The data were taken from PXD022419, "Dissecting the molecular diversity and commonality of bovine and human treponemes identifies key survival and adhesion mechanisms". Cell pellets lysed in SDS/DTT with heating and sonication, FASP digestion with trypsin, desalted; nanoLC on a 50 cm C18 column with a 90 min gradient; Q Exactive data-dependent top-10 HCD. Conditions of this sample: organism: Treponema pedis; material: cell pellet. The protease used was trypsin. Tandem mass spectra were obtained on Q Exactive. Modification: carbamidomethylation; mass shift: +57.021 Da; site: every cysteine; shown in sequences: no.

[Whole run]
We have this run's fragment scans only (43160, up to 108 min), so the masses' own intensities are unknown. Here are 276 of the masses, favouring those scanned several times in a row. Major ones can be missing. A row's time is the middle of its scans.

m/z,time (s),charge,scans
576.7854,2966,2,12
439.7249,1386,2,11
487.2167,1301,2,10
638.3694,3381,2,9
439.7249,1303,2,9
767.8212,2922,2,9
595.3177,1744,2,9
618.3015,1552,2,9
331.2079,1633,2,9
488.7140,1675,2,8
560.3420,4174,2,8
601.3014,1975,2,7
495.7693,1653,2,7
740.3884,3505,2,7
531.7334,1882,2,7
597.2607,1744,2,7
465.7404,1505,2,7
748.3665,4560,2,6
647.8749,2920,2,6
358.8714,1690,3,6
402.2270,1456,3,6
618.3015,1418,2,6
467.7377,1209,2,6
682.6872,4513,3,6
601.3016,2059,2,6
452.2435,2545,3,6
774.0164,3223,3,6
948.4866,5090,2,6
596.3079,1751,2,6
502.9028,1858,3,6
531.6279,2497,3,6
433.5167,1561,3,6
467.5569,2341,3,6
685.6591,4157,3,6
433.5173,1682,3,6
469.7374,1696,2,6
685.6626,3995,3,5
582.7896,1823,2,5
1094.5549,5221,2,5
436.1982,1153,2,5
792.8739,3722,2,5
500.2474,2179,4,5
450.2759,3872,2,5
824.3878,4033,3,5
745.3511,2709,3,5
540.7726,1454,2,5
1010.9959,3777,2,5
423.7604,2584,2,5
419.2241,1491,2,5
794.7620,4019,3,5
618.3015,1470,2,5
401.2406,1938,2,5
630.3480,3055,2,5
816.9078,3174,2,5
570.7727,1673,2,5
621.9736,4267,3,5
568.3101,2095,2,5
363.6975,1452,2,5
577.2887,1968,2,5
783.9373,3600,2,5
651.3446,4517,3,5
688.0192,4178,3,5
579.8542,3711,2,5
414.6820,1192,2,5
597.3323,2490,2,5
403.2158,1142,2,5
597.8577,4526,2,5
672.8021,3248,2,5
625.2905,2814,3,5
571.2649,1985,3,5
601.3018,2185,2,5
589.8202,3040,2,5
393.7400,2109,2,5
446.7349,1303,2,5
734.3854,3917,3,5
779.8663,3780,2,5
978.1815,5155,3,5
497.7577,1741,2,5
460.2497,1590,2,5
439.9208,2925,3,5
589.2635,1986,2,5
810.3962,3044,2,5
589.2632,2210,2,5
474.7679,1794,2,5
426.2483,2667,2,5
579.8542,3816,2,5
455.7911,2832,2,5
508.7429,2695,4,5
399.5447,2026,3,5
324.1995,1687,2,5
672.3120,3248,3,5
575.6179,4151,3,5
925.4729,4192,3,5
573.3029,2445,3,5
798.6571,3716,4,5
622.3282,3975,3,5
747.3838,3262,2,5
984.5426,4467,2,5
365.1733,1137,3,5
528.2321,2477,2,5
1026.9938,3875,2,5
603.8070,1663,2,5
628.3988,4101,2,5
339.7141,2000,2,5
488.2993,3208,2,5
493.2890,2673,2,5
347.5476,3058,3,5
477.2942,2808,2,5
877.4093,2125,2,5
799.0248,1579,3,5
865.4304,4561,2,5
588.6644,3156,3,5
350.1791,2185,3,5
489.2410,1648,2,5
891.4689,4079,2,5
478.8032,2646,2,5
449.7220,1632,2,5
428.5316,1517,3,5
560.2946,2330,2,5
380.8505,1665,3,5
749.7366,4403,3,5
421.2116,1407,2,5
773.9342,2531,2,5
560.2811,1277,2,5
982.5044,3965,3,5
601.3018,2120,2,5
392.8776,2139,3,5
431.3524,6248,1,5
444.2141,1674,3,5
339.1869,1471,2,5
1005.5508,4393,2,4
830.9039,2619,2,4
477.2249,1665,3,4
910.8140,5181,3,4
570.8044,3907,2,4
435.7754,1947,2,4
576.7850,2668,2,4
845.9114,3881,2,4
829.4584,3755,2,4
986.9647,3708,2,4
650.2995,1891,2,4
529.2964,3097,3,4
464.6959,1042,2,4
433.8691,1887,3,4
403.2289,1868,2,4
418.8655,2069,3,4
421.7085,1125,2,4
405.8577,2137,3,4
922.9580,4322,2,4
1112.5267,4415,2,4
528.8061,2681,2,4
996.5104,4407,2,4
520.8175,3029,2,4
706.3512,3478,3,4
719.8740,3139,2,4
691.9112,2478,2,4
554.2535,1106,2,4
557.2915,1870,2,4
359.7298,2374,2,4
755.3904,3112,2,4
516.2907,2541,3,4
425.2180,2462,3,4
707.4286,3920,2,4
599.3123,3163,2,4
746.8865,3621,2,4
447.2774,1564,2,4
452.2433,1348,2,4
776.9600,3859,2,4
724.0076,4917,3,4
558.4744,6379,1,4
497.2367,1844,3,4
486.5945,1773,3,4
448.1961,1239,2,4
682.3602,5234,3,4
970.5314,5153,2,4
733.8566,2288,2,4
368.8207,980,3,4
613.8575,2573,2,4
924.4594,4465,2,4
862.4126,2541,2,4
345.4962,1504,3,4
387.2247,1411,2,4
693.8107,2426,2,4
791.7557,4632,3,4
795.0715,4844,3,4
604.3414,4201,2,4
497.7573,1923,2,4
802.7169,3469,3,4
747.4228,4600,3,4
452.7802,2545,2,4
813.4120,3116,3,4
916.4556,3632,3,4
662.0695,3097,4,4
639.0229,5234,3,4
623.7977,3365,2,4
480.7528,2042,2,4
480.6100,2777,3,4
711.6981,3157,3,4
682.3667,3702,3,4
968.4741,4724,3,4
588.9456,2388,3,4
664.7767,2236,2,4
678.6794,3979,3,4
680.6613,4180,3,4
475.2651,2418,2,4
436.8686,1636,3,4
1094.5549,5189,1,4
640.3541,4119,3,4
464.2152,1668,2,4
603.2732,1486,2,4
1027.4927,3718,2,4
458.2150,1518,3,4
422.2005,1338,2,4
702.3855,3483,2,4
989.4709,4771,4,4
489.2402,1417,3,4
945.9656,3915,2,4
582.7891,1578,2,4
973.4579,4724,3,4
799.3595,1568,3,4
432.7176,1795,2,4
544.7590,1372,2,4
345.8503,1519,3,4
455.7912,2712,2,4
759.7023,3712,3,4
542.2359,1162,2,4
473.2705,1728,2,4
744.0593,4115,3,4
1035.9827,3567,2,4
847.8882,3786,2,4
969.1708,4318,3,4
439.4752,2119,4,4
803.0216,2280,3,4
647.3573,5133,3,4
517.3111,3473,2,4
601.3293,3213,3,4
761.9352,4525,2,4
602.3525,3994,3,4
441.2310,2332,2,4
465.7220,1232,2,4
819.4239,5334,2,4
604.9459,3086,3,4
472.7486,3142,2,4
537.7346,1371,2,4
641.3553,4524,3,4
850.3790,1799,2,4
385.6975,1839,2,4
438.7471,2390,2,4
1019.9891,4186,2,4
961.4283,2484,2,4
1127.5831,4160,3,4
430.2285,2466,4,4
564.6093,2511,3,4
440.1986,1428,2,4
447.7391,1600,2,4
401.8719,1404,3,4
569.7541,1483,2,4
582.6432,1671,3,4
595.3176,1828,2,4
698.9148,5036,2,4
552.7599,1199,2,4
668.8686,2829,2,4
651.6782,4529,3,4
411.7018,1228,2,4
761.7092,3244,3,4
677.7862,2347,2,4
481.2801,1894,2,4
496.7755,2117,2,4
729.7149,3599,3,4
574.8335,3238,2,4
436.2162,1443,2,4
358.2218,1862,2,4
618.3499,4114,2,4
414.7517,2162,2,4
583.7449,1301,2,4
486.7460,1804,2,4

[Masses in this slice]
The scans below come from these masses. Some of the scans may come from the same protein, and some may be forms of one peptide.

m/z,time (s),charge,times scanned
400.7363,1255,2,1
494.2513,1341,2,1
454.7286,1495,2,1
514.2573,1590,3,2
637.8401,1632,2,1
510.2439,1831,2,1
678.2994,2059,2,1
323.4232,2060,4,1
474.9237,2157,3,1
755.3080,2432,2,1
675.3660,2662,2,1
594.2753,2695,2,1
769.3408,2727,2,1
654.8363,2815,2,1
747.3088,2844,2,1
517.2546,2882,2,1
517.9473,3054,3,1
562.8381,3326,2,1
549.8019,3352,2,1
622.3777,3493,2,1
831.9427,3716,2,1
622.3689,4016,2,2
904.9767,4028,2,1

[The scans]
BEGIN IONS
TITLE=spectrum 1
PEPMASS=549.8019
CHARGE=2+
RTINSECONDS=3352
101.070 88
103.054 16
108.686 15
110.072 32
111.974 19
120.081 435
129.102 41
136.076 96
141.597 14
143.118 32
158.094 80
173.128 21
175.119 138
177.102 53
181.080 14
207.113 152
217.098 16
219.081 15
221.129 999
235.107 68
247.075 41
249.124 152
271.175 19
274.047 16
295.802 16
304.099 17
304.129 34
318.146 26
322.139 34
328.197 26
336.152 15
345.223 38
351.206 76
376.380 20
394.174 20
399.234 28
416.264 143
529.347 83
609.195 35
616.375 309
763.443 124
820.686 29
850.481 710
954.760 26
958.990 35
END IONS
Shortlist: {"TFSFSIAGLR": 0.99}
Protein: ABC transporter permease (TPE_2478, S5ZWY4, Treponema pedis)
Explained peaks: 120.081 (immonium F), 158.094 (y1-NH3), 175.119 (y1), 207.113 (int FS-CO), 217.098 (int FS-H2O), 221.129 (a2), 235.107 (int FS), 249.124 (b2), 271.175 (y2-NH3), 304.129 (int SFS-H2O), 318.146 (b3-H2O), 322.139 (int SFS), 328.197 (y3-NH3), 336.152 (b3), 345.223 (y3), 399.234 (y4-NH3), 416.264 (y4), 529.347 (y5), 616.375 (y6), 763.443 (y7), 850.481 (y8)

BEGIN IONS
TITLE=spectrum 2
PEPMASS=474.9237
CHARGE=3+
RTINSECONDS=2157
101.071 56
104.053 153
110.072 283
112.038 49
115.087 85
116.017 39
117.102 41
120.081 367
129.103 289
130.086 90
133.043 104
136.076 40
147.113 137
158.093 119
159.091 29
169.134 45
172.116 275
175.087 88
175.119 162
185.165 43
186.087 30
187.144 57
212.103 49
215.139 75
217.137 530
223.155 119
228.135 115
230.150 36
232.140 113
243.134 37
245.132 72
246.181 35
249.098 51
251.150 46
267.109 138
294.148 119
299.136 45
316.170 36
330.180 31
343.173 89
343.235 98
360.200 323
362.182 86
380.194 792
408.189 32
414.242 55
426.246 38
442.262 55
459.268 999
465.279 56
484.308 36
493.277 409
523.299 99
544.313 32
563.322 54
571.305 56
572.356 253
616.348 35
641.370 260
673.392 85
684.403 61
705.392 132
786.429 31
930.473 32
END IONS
Shortlist: {"IEHIPCTIVQGR": 0.99}
Protein: Proline iminopeptidase (pip, S6A3M7, Treponema pedis)
Explained peaks: 101.071 (immonium Q), 110.072 (immonium H), 133.043 (immonium C(cam)), 158.093 (y1-NH3), 175.119 (y1), 186.087 (int QG), 215.139 (a2), 223.155 (int HI-CO), 228.135 (int VQ), 232.140 (y2), 243.134 (b2), 249.098 (int EH-H2O), 251.150 (int HI), 267.109 (int EH), 343.173 (y3-NH3), 360.200 (y3), 362.182 (b3-H2O), 380.194 (b3), 459.268 (y4), 493.277 (b4), 572.356 (y5)

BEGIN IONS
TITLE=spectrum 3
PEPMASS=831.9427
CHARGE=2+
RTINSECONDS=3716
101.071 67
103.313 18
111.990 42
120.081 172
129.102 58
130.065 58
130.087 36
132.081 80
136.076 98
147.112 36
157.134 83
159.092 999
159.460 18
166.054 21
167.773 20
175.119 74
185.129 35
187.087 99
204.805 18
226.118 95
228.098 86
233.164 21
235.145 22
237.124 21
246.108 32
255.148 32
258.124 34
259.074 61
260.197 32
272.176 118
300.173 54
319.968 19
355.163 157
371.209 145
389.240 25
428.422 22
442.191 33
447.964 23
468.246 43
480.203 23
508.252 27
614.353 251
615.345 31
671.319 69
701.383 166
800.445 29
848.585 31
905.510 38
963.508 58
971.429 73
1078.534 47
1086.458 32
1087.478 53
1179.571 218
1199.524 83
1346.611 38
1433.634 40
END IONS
Shortlist: {"LAWLTDYVSPQELK": 0.99}
Protein: DNA polymerase III subunit gamma/tau (dnaX, S5ZSG9, Treponema pedis)
Explained peaks: 101.071 (immonium Q), 129.102 (y1-H2O), 130.087 (y1-NH3), 136.076 (immonium Y), 147.112 (y1), 157.134 (a2), 159.092 (immonium W), 185.129 (b2), 226.118 (int PQ), 258.124 (int AW), 260.197 (y2), 272.176 (int WL-CO), 300.173 (int WL), 355.163 (int PQE), 371.209 (b3), 389.240 (y3), 442.191 (int SPQE), 468.246 (int PQEL), 614.353 (y5), 701.383 (y6), 800.445 (y7), 963.508 (y8), 1078.534 (y9), 1179.571 (y10)
Another precursor seems to contribute: TGSAFLDNWYGFER (2+, m/z 831.88): 175.119 (y1), 246.108 (b3), 508.252 (y4), 671.319 (y5), 1086.458 (y8), 1346.611 (y10)

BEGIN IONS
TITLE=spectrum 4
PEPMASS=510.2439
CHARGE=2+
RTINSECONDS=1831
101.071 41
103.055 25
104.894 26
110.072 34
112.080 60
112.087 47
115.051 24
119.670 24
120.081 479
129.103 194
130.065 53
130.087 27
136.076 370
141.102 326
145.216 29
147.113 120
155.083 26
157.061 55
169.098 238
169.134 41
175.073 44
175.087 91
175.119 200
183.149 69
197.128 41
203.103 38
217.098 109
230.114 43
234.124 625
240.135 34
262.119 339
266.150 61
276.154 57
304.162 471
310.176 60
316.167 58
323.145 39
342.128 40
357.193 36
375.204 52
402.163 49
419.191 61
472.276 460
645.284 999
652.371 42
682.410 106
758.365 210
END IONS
Shortlist: {"NFIPEDER": 0.99}
Protein: Proline iminopeptidase (pip, S6A3M7, Treponema pedis)
Explained peaks: 112.087 (immonium R-NH3), 120.081 (immonium F), 175.119 (y1), 234.124 (a2), 262.119 (b2), 304.162 (y2), 323.145 (y5 2+), 342.128 (int PED), 357.193 (b3-H2O), 375.204 (b3), 402.163 (y3-NH3), 419.191 (y3), 645.284 (y5), 758.365 (y6)

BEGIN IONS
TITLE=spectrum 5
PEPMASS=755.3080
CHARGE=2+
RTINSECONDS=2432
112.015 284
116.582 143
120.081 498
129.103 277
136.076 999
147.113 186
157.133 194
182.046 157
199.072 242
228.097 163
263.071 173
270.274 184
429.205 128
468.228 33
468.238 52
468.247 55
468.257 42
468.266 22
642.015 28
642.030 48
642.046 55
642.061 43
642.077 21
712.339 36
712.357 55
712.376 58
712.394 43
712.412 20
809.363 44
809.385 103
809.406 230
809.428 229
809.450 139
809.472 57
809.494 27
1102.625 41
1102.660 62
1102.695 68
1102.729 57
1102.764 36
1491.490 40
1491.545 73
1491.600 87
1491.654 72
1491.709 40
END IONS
Shortlist: {"YDM[Oxidation]DCPPFSAYK": 0.90}
Protein: Proline iminopeptidase (pip, S6A3M7, Treponema pedis)
Explained peaks: 120.081 (immonium F), 129.103 (y1-H2O), 136.076 (immonium Y), 147.113 (y1), 468.247 (y4), 712.357 (y6), 809.428 (y7)

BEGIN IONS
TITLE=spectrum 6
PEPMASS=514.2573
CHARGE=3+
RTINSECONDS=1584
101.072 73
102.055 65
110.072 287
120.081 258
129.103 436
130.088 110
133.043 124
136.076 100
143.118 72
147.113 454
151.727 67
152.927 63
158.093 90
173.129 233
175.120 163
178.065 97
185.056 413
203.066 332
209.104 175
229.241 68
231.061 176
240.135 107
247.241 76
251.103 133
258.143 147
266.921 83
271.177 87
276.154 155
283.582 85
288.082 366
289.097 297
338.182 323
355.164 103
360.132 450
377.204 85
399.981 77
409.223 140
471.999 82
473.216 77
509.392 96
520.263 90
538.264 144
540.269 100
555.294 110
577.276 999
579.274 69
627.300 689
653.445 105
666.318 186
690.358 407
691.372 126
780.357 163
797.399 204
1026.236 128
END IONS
Shortlist: {"TVHAEQNAICQAAK": 0.99}
Protein: CMP/dCMP-type deaminase domain-containing protein (HMPREF9195_01814, A0AA87TEC7, Treponema medium)
Explained peaks: 101.072 (immonium Q), 102.055 (immonium E), 110.072 (immonium H), 129.103 (y1-H2O), 130.088 (y1-NH3), 133.043 (immonium C(cam)), 147.113 (y1), 173.129 (a2), 271.177 (y3-H2O), 338.182 (b3), 360.132 (int CQA), 409.223 (b4), 473.216 (int AICQ), 538.264 (b5), 577.276 (y5), 666.318 (b6), 690.358 (y6), 780.357 (b7)
Another precursor seems to contribute: DDGISYTEK (2+, m/z 514.23): 231.061 (b2), 276.154 (y2), 288.082 (b3), 377.204 (y3), 540.269 (y4), 627.300 (y5), 797.399 (y7)

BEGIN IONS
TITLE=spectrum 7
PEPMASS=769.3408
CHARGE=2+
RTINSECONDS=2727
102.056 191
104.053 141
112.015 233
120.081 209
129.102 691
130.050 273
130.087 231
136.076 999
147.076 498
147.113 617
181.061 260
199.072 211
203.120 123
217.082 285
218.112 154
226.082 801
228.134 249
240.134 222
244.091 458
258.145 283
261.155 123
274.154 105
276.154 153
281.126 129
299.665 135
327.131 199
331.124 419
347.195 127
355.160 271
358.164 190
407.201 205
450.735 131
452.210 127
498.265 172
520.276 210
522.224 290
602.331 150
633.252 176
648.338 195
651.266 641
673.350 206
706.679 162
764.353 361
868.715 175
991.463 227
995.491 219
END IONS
Shortlist: {"ENTSDNLIEDMEK": 0.99}
Protein: Proline iminopeptidase (pip, S6A3M7, Treponema pedis)
Explained peaks: 102.056 (a1), 104.053 (immonium M), 129.102 (y1-H2O), 130.087 (y1-NH3), 147.113 (y1), 226.082 (b2-H2O), 244.091 (b2), 258.145 (y2-H2O), 276.154 (y2), 327.131 (b3-H2O), 407.201 (y3), 522.224 (y4), 633.252 (y5-H2O), 651.266 (y5), 764.353 (y6), 991.463 (y8)

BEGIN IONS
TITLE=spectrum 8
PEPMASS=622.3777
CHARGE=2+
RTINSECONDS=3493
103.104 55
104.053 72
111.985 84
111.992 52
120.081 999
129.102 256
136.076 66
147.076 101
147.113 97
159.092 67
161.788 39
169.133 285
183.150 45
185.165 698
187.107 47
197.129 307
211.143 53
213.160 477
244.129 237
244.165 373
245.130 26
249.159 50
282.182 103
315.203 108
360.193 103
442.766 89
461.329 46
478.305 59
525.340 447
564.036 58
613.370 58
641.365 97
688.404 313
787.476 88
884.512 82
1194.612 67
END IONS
Shortlist: {"VIFPVYPLAPK": 0.99}
Protein: Esterase (copY, S6A985, Treponema pedis)
Explained peaks: 120.081 (immonium F), 129.102 (y1-H2O), 136.076 (immonium Y), 147.113 (y1), 169.133 (int PV-CO), 183.150 (int PL-CO), 185.165 (a2), 197.129 (int PV), 211.143 (int PL), 213.160 (b2), 244.165 (y2), 245.130 (int FP), 282.182 (int PLA), 315.203 (y3), 360.193 (int PVY), 442.766 (y8 2+), 525.340 (y5), 613.370 (precursor-H2O 2+), 641.365 (int PVYPLA), 688.404 (y6), 787.476 (y7)

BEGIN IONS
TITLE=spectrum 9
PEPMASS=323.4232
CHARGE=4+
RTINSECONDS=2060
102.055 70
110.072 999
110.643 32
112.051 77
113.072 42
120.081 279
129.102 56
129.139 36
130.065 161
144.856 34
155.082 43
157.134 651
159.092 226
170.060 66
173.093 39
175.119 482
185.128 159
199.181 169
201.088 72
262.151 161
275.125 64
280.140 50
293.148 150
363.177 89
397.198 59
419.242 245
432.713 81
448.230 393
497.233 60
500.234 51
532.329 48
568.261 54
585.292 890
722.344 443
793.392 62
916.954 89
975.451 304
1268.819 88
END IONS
Shortlist: {"IALEAAHHWSR": 0.99}
Protein: Proline iminopeptidase (pip, S6A3M7, Treponema pedis)
Explained peaks: 102.055 (immonium E), 110.072 (immonium H), 157.134 (a2), 159.092 (immonium W), 173.093 (int EA-CO), 175.119 (y1), 185.128 (b2), 201.088 (int EA), 262.151 (y2), 275.125 (int HH), 280.140 (int AAH), 293.148 (y4 2+), 397.198 (y6 2+), 432.713 (y7 2+), 448.230 (y3), 497.233 (y8 2+), 568.261 (y4-NH3), 585.292 (y4), 722.344 (y5), 793.392 (y6), 975.451 (y8-H2O)

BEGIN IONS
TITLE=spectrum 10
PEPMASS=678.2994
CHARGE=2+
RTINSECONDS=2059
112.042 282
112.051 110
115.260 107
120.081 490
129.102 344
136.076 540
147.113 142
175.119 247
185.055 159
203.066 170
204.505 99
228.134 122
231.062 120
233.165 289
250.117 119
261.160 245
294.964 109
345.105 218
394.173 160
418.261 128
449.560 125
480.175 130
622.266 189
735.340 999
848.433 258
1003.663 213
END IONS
Shortlist: {"DDNYILNNCSK": 0.99}
Protein: Proline iminopeptidase (pip, S6A3M7, Treponema pedis)
Explained peaks: 129.102 (y1-H2O), 136.076 (immonium Y), 147.113 (y1), 203.066 (a2), 228.134 (int LN), 231.062 (b2), 345.105 (b3), 394.173 (y3), 622.266 (y5), 735.340 (y6), 848.433 (y7)

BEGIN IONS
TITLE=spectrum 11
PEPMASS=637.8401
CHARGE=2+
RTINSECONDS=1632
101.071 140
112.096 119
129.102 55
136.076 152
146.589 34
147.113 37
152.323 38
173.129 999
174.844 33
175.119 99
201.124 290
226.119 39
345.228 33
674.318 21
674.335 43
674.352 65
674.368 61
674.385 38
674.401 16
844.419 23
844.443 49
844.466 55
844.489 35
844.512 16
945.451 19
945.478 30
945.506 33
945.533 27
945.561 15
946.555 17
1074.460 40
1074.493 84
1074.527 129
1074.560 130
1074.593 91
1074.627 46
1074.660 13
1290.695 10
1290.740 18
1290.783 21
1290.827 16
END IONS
Shortlist: {"TVETGLSNQAVR": 0.99}
Protein: DNA polymerase III subunit gamma/tau (dnaX, S5ZSG9, Treponema pedis)
Explained peaks: 101.071 (immonium Q), 173.129 (a2), 175.119 (y1), 201.124 (b2), 345.228 (y3), 674.352 (y6), 844.466 (y8), 945.506 (y9), 1074.560 (y10)

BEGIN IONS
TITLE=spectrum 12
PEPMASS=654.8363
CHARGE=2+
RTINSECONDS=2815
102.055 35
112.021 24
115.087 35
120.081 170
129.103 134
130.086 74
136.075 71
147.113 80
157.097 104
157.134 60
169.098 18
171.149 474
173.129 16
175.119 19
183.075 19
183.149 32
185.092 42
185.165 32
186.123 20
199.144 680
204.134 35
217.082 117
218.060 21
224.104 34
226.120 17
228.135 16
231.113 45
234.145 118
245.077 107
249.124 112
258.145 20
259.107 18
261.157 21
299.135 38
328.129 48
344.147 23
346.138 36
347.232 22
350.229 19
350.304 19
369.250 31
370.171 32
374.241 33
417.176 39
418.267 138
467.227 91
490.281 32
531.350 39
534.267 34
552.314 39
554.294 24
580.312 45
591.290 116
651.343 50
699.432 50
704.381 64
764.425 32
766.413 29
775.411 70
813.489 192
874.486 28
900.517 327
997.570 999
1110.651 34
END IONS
Shortlist: {"EFSAVAIGCGLGK": 0.99}
Protein: Bifunctional NAD(P)H-hydrate repair enzyme (nnrE, S5ZNI6, Treponema pedis)
Explained peaks: 102.055 (a1), 120.081 (immonium F), 129.103 (y1-H2O), 130.086 (y1-NH3), 147.113 (y1), 186.123 (y2-H2O), 204.134 (y2), 249.124 (a2), 259.107 (b2-H2O), 346.138 (b3-H2O), 374.241 (y4), 417.176 (b4-H2O), 534.267 (y5), 591.290 (y6), 704.381 (y7), 775.411 (b8), 874.486 (y9)
Another precursor seems to contribute: VVLPSGGPAIALSK (2+, m/z 654.90): 199.144 (b2), 234.145 (y2), 347.232 (y3), 418.267 (y4), 531.350 (y5), 813.489 (y9), 900.517 (y10), 997.570 (y11), 1110.651 (y12)

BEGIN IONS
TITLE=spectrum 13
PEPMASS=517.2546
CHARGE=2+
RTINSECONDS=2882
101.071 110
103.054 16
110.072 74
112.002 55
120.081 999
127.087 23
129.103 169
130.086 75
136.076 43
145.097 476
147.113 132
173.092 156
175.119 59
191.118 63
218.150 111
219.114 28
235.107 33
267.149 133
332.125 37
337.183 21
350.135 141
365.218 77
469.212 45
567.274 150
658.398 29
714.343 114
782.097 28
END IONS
Shortlist: {"TAFFSDFAK": 0.99}
Protein: Bifunctional NAD(P)H-hydrate repair enzyme (nnrE, S5ZNI6, Treponema pedis)
Explained peaks: 120.081 (immonium F), 129.103 (y1-H2O), 130.086 (y1-NH3), 145.097 (a2), 147.113 (y1), 173.092 (b2), 191.118 (int AF-CO), 218.150 (y2), 219.114 (int AF), 235.107 (int FS), 332.125 (int FSD-H2O), 350.135 (int FSD), 365.218 (y3), 567.274 (y5), 714.343 (y6)

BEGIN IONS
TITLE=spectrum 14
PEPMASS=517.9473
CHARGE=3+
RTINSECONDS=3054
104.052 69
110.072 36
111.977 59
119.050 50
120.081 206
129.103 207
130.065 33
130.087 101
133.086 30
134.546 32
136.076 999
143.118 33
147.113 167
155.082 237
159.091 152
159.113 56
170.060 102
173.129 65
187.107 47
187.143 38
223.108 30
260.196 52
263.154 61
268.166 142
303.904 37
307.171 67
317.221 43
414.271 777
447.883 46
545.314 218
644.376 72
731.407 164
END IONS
Shortlist: {"WKETLYSVMPGLK": 0.99}
Protein: Inter-alpha-trypsin inhibitor heavy chain H4 (ITIH4, Q3T052, Bos taurus), a common contaminant
Explained peaks: 104.052 (immonium M), 129.103 (y1-H2O), 130.087 (y1-NH3), 136.076 (immonium Y), 147.113 (y1), 155.082 (int PG), 159.091 (immonium W), 159.113 (y3 2+), 187.107 (int SV), 260.196 (y2), 268.166 (int PGL), 317.221 (y3), 414.271 (y4), 545.314 (y5), 644.376 (y6), 731.407 (y7)

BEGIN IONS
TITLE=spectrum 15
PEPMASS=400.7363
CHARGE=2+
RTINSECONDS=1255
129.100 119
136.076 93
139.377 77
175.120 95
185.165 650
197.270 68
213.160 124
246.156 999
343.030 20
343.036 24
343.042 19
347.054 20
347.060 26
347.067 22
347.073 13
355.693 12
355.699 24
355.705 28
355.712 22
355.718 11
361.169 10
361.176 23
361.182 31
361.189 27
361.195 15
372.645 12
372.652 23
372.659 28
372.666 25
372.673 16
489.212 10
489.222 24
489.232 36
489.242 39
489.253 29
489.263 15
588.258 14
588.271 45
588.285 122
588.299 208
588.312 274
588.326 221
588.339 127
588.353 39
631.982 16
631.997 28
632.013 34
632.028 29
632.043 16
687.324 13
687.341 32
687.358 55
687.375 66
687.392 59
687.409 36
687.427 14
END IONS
Shortlist: {"IVVQDAR": 0.99}
Protein: Small ribosomal subunit protein bS16 (rpsP, S6A966, Treponema pedis)
Explained peaks: 175.120 (y1), 185.165 (a2), 213.160 (b2), 246.156 (y2), 361.182 (y3), 489.242 (y4), 588.312 (y5), 687.375 (y6)

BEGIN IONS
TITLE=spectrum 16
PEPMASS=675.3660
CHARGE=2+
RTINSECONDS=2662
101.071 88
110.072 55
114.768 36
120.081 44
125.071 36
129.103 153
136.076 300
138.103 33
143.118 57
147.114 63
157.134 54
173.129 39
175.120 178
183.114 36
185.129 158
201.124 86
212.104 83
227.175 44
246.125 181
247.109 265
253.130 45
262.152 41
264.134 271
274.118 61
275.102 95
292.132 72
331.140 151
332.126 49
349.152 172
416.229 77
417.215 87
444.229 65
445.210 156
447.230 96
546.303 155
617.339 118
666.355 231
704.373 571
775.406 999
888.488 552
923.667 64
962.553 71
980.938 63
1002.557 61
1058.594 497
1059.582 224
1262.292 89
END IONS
Shortlist: {"QYGLLASAVGQSR": 0.99}
Protein: DNA polymerase III subunit gamma/tau (dnaX, S5ZSG9, Treponema pedis)
Explained peaks: 101.071 (a1), 136.076 (immonium Y), 157.134 (int LA-CO), 175.120 (y1), 185.129 (int LA), 227.175 (int LL), 262.152 (y2), 264.134 (a2), 274.118 (b2-H2O), 275.102 (b2-NH3), 292.132 (b2), 331.140 (b3-H2O), 332.126 (b3-NH3), 349.152 (b3), 444.229 (b4-H2O), 445.210 (b4-NH3), 447.230 (y4), 546.303 (y5), 617.339 (y6), 666.355 (precursor-H2O 2+), 704.373 (y7), 775.406 (y8), 888.488 (y9), 1058.594 (y11)

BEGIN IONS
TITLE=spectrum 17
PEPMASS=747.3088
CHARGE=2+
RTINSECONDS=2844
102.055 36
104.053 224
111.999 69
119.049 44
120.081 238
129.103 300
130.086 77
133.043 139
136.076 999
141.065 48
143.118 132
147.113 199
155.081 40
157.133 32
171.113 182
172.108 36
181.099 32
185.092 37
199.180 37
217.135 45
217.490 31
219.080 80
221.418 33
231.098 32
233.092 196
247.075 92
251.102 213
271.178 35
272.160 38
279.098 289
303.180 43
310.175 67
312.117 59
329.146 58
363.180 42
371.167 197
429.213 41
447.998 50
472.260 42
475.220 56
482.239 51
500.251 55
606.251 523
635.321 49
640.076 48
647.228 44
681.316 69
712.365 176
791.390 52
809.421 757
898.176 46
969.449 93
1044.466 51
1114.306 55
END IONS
Against scan 5, the neutral mass is about 16.00 Da lighter. Recurring here: scan 5's y1, y6 and y7.
Shortlist: {"YDMDCPPFSAYK": 0.99}
Protein: Proline iminopeptidase (pip, S6A3M7, Treponema pedis)
Explained peaks: 104.053 (immonium M), 120.081 (immonium F), 129.103 (y1-H2O), 130.086 (y1-NH3), 133.043 (immonium C(cam)), 136.076 (immonium Y), 147.113 (y1), 219.080 (int DM-CO), 247.075 (int DM), 251.102 (a2), 279.098 (b2), 310.175 (y2), 429.213 (int PPFS), 500.251 (int PPFSA), 712.365 (y6), 809.421 (y7), 969.449 (y8)

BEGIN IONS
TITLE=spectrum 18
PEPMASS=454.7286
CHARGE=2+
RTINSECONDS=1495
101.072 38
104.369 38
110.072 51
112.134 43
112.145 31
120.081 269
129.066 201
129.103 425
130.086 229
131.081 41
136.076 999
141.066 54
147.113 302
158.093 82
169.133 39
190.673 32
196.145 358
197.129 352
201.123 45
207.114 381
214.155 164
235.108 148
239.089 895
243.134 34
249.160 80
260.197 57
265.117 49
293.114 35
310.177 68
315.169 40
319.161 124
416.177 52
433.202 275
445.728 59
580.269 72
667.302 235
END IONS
Shortlist: {"QISFNGDK": 0.99}
Protein: Small ribosomal subunit protein bS16 (rpsP, S6A966, Treponema pedis)
Explained peaks: 101.072 (a1), 120.081 (immonium F), 129.103 (y1-H2O), 130.086 (y1-NH3), 147.113 (y1), 214.155 (a2), 319.161 (y3), 416.177 (y4-NH3), 433.202 (y4), 445.728 (precursor-H2O 2+), 580.269 (y5), 667.302 (y6)

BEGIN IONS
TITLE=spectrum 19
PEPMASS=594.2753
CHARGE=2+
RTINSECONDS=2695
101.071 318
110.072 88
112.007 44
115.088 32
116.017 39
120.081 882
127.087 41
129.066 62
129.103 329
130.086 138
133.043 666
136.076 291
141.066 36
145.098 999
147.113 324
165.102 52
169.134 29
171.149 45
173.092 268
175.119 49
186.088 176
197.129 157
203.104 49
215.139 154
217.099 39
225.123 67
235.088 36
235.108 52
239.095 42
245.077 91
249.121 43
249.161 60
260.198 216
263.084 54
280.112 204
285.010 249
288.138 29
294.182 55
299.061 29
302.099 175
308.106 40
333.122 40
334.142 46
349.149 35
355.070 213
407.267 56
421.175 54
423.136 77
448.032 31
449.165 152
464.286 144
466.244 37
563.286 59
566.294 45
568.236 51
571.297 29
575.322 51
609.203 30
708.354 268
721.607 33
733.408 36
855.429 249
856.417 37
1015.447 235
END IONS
Shortlist: {"TACFDEGFLK": 0.99}
Protein: Proline iminopeptidase (pip, S6A3M7, Treponema pedis)
Explained peaks: 120.081 (immonium F), 129.103 (y1-H2O), 130.086 (y1-NH3), 133.043 (immonium C(cam)), 145.098 (a2), 147.113 (y1), 173.092 (b2), 245.077 (int DE), 260.198 (y2), 280.112 (int CF-CO), 302.099 (int DEG), 308.106 (int CF), 333.122 (b3), 334.142 (int EGF), 407.267 (y3), 423.136 (int CFD), 449.165 (int FDEG), 464.286 (y4), 575.322 (y5-H2O), 708.354 (y6), 855.429 (y7), 1015.447 (y8)

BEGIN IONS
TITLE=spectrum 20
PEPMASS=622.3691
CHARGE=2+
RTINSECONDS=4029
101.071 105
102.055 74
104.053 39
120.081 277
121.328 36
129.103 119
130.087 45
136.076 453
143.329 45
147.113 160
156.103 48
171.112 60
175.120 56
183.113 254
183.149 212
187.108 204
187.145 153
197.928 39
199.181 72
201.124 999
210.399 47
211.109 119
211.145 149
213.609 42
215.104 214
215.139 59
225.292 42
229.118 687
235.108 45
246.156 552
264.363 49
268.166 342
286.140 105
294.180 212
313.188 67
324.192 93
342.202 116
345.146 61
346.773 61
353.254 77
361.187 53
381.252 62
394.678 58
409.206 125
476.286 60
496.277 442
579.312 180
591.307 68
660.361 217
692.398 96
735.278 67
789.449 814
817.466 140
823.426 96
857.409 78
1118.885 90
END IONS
Shortlist: {"EVLLPLGIDFK": 0.99}
Protein: Type 11 methyltransferase (TPE_1316, S6A3R3, Treponema pedis)
Explained peaks: 102.055 (a1), 120.081 (immonium F), 129.103 (y1-H2O), 130.087 (y1-NH3), 147.113 (y1), 171.112 (int LG), 183.149 (int LP-CO), 201.124 (a2), 211.109 (b2-H2O), 211.145 (int LP), 229.118 (b2), 268.166 (int PLG), 286.140 (int GID), 294.180 (y2), 324.192 (b3-H2O), 342.202 (b3), 381.252 (int LPLG), 409.206 (y3), 496.277 (int PLGID), 579.312 (y5), 692.398 (y6), 789.449 (y7)

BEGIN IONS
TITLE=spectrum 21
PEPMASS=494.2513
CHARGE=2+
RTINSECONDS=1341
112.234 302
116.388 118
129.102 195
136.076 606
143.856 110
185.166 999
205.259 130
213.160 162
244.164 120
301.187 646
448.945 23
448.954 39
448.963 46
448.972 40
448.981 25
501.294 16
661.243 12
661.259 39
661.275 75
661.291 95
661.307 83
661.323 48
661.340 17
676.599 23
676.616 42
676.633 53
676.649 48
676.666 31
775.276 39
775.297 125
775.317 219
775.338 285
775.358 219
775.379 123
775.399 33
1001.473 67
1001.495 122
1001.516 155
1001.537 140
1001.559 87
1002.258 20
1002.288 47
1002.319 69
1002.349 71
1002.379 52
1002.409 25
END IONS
Shortlist: {"VLNCAEGPK": 0.98}
Protein: DNA polymerase III subunit gamma/tau (dnaX, S5ZSG9, Treponema pedis)
Explained peaks: 129.102 (y1-H2O), 185.166 (a2), 213.160 (b2), 244.164 (y2), 301.187 (y3), 661.291 (y6), 775.338 (y7)

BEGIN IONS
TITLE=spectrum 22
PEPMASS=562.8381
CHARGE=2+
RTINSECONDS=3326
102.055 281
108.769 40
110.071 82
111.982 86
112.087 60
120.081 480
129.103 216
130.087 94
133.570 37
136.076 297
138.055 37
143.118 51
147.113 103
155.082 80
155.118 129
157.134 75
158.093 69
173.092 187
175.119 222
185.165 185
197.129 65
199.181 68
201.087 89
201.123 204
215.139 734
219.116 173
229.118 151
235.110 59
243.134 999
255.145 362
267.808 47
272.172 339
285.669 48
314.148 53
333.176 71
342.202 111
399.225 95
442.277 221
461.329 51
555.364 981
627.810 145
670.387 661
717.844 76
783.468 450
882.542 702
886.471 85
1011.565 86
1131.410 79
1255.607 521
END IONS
Shortlist: {"IEVIDLGIPR": 0.99}
Protein: Bifunctional NAD(P)H-hydrate repair enzyme (nnrE, S5ZNI6, Treponema pedis)
Explained peaks: 102.055 (immonium E), 112.087 (immonium R-NH3), 158.093 (y1-NH3), 175.119 (y1), 201.123 (int EV-CO), 215.139 (a2), 229.118 (int EV), 243.134 (b2), 255.145 (y2-NH3), 272.172 (y2), 342.202 (b3), 399.225 (int IDLG), 442.277 (y4), 555.364 (y5), 670.387 (y6), 783.468 (y7), 882.542 (y8)

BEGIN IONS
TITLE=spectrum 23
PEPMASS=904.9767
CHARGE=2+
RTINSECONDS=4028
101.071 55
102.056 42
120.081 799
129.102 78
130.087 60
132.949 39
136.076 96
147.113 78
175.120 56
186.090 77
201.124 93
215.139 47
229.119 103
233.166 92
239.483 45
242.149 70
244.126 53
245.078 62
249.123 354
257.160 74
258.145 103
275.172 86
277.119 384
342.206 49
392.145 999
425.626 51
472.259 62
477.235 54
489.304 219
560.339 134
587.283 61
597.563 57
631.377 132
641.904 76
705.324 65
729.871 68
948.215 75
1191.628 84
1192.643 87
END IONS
Shortlist: {"FEDLLGQEFVAATLQK": 0.99}
Protein: DNA polymerase III subunit gamma/tau (dnaX, S5ZSG9, Treponema pedis)
Explained peaks: 101.071 (immonium Q), 102.056 (immonium E), 120.081 (immonium F), 129.102 (y1-H2O), 130.087 (y1-NH3), 147.113 (y1), 201.124 (int DL-CO), 215.139 (int TL), 229.119 (int DL), 242.149 (int LQ), 245.078 (int ED), 249.123 (a2), 257.160 (y2-H2O), 258.145 (y2-NH3), 275.172 (y2), 277.119 (b2), 392.145 (b3), 489.304 (y4), 560.339 (y5), 631.377 (y6), 1191.628 (y11)

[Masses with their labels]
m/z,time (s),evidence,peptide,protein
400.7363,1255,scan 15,IVVQDAR,rpsP
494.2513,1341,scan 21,VLNCAEGPK,dnaX
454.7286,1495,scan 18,QISFNGDK,rpsP
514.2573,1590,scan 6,TVHAEQNAICQAAK,CMP/dCMP-type deaminase domain-containing protein (A0AA87TEC7)
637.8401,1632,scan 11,TVETGLSNQAVR,dnaX
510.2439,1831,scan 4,NFIPEDER,pip
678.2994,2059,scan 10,DDNYILNNCSK,pip
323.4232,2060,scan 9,IALEAAHHWSR,pip
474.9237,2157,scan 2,IEHIPCTIVQGR,pip
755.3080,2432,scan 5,YDM[Oxidation]DCPPFSAYK,pip
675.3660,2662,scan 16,QYGLLASAVGQSR,dnaX
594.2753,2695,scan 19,TACFDEGFLK,pip
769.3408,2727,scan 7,ENTSDNLIEDMEK,pip
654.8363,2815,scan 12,EFSAVAIGCGLGK,nnrE
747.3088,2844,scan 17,YDMDCPPFSAYK,pip
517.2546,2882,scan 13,TAFFSDFAK,nnrE
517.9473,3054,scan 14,WKETLYSVMPGLK,"ITIH4 of Bos taurus, a contaminant"
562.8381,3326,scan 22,IEVIDLGIPR,nnrE
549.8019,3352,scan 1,TFSFSIAGLR,ABC transporter permease (S5ZWY4)
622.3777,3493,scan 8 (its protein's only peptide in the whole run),VIFPVYPLAPK,copY (rests on one peptide)
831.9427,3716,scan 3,LAWLTDYVSPQELK,dnaX
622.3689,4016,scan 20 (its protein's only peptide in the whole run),EVLLPLGIDFK,Type 11 methyltransferase (S6A3R3) (rests on one peptide)
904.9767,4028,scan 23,FEDLLGQEFVAATLQK,dnaX

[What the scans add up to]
- Scans 2, 4, 5, 7, 9, 10, 17 and 19: 7 peptides of Proline iminopeptidase (pip, S6A3M7, Treponema pedis). These scans cover residues 8-17, 82-94, 165-172, 190-200 and 239-273 of its 313 residues.
- Scans 3, 11, 16, 21 and 23: 5 peptides of DNA polymerase III subunit gamma/tau (dnaX, S5ZSG9, Treponema pedis). These scans cover residues 15-30, 61-69, 356-369, 491-502 and 556-568 of its 678 residues.
- Scans 12, 13 and 22: 3 peptides of Bifunctional NAD(P)H-hydrate repair enzyme (nnrE, S5ZNI6, Treponema pedis). These scans cover residues 183-191, 197-206 and 303-315 of its 493 residues.
- Scans 15 and 18: 2 peptides of Small ribosomal subunit protein bS16 (rpsP, S6A966, Treponema pedis). These scans cover residues 19-25 and 48-55 of its 81 residues.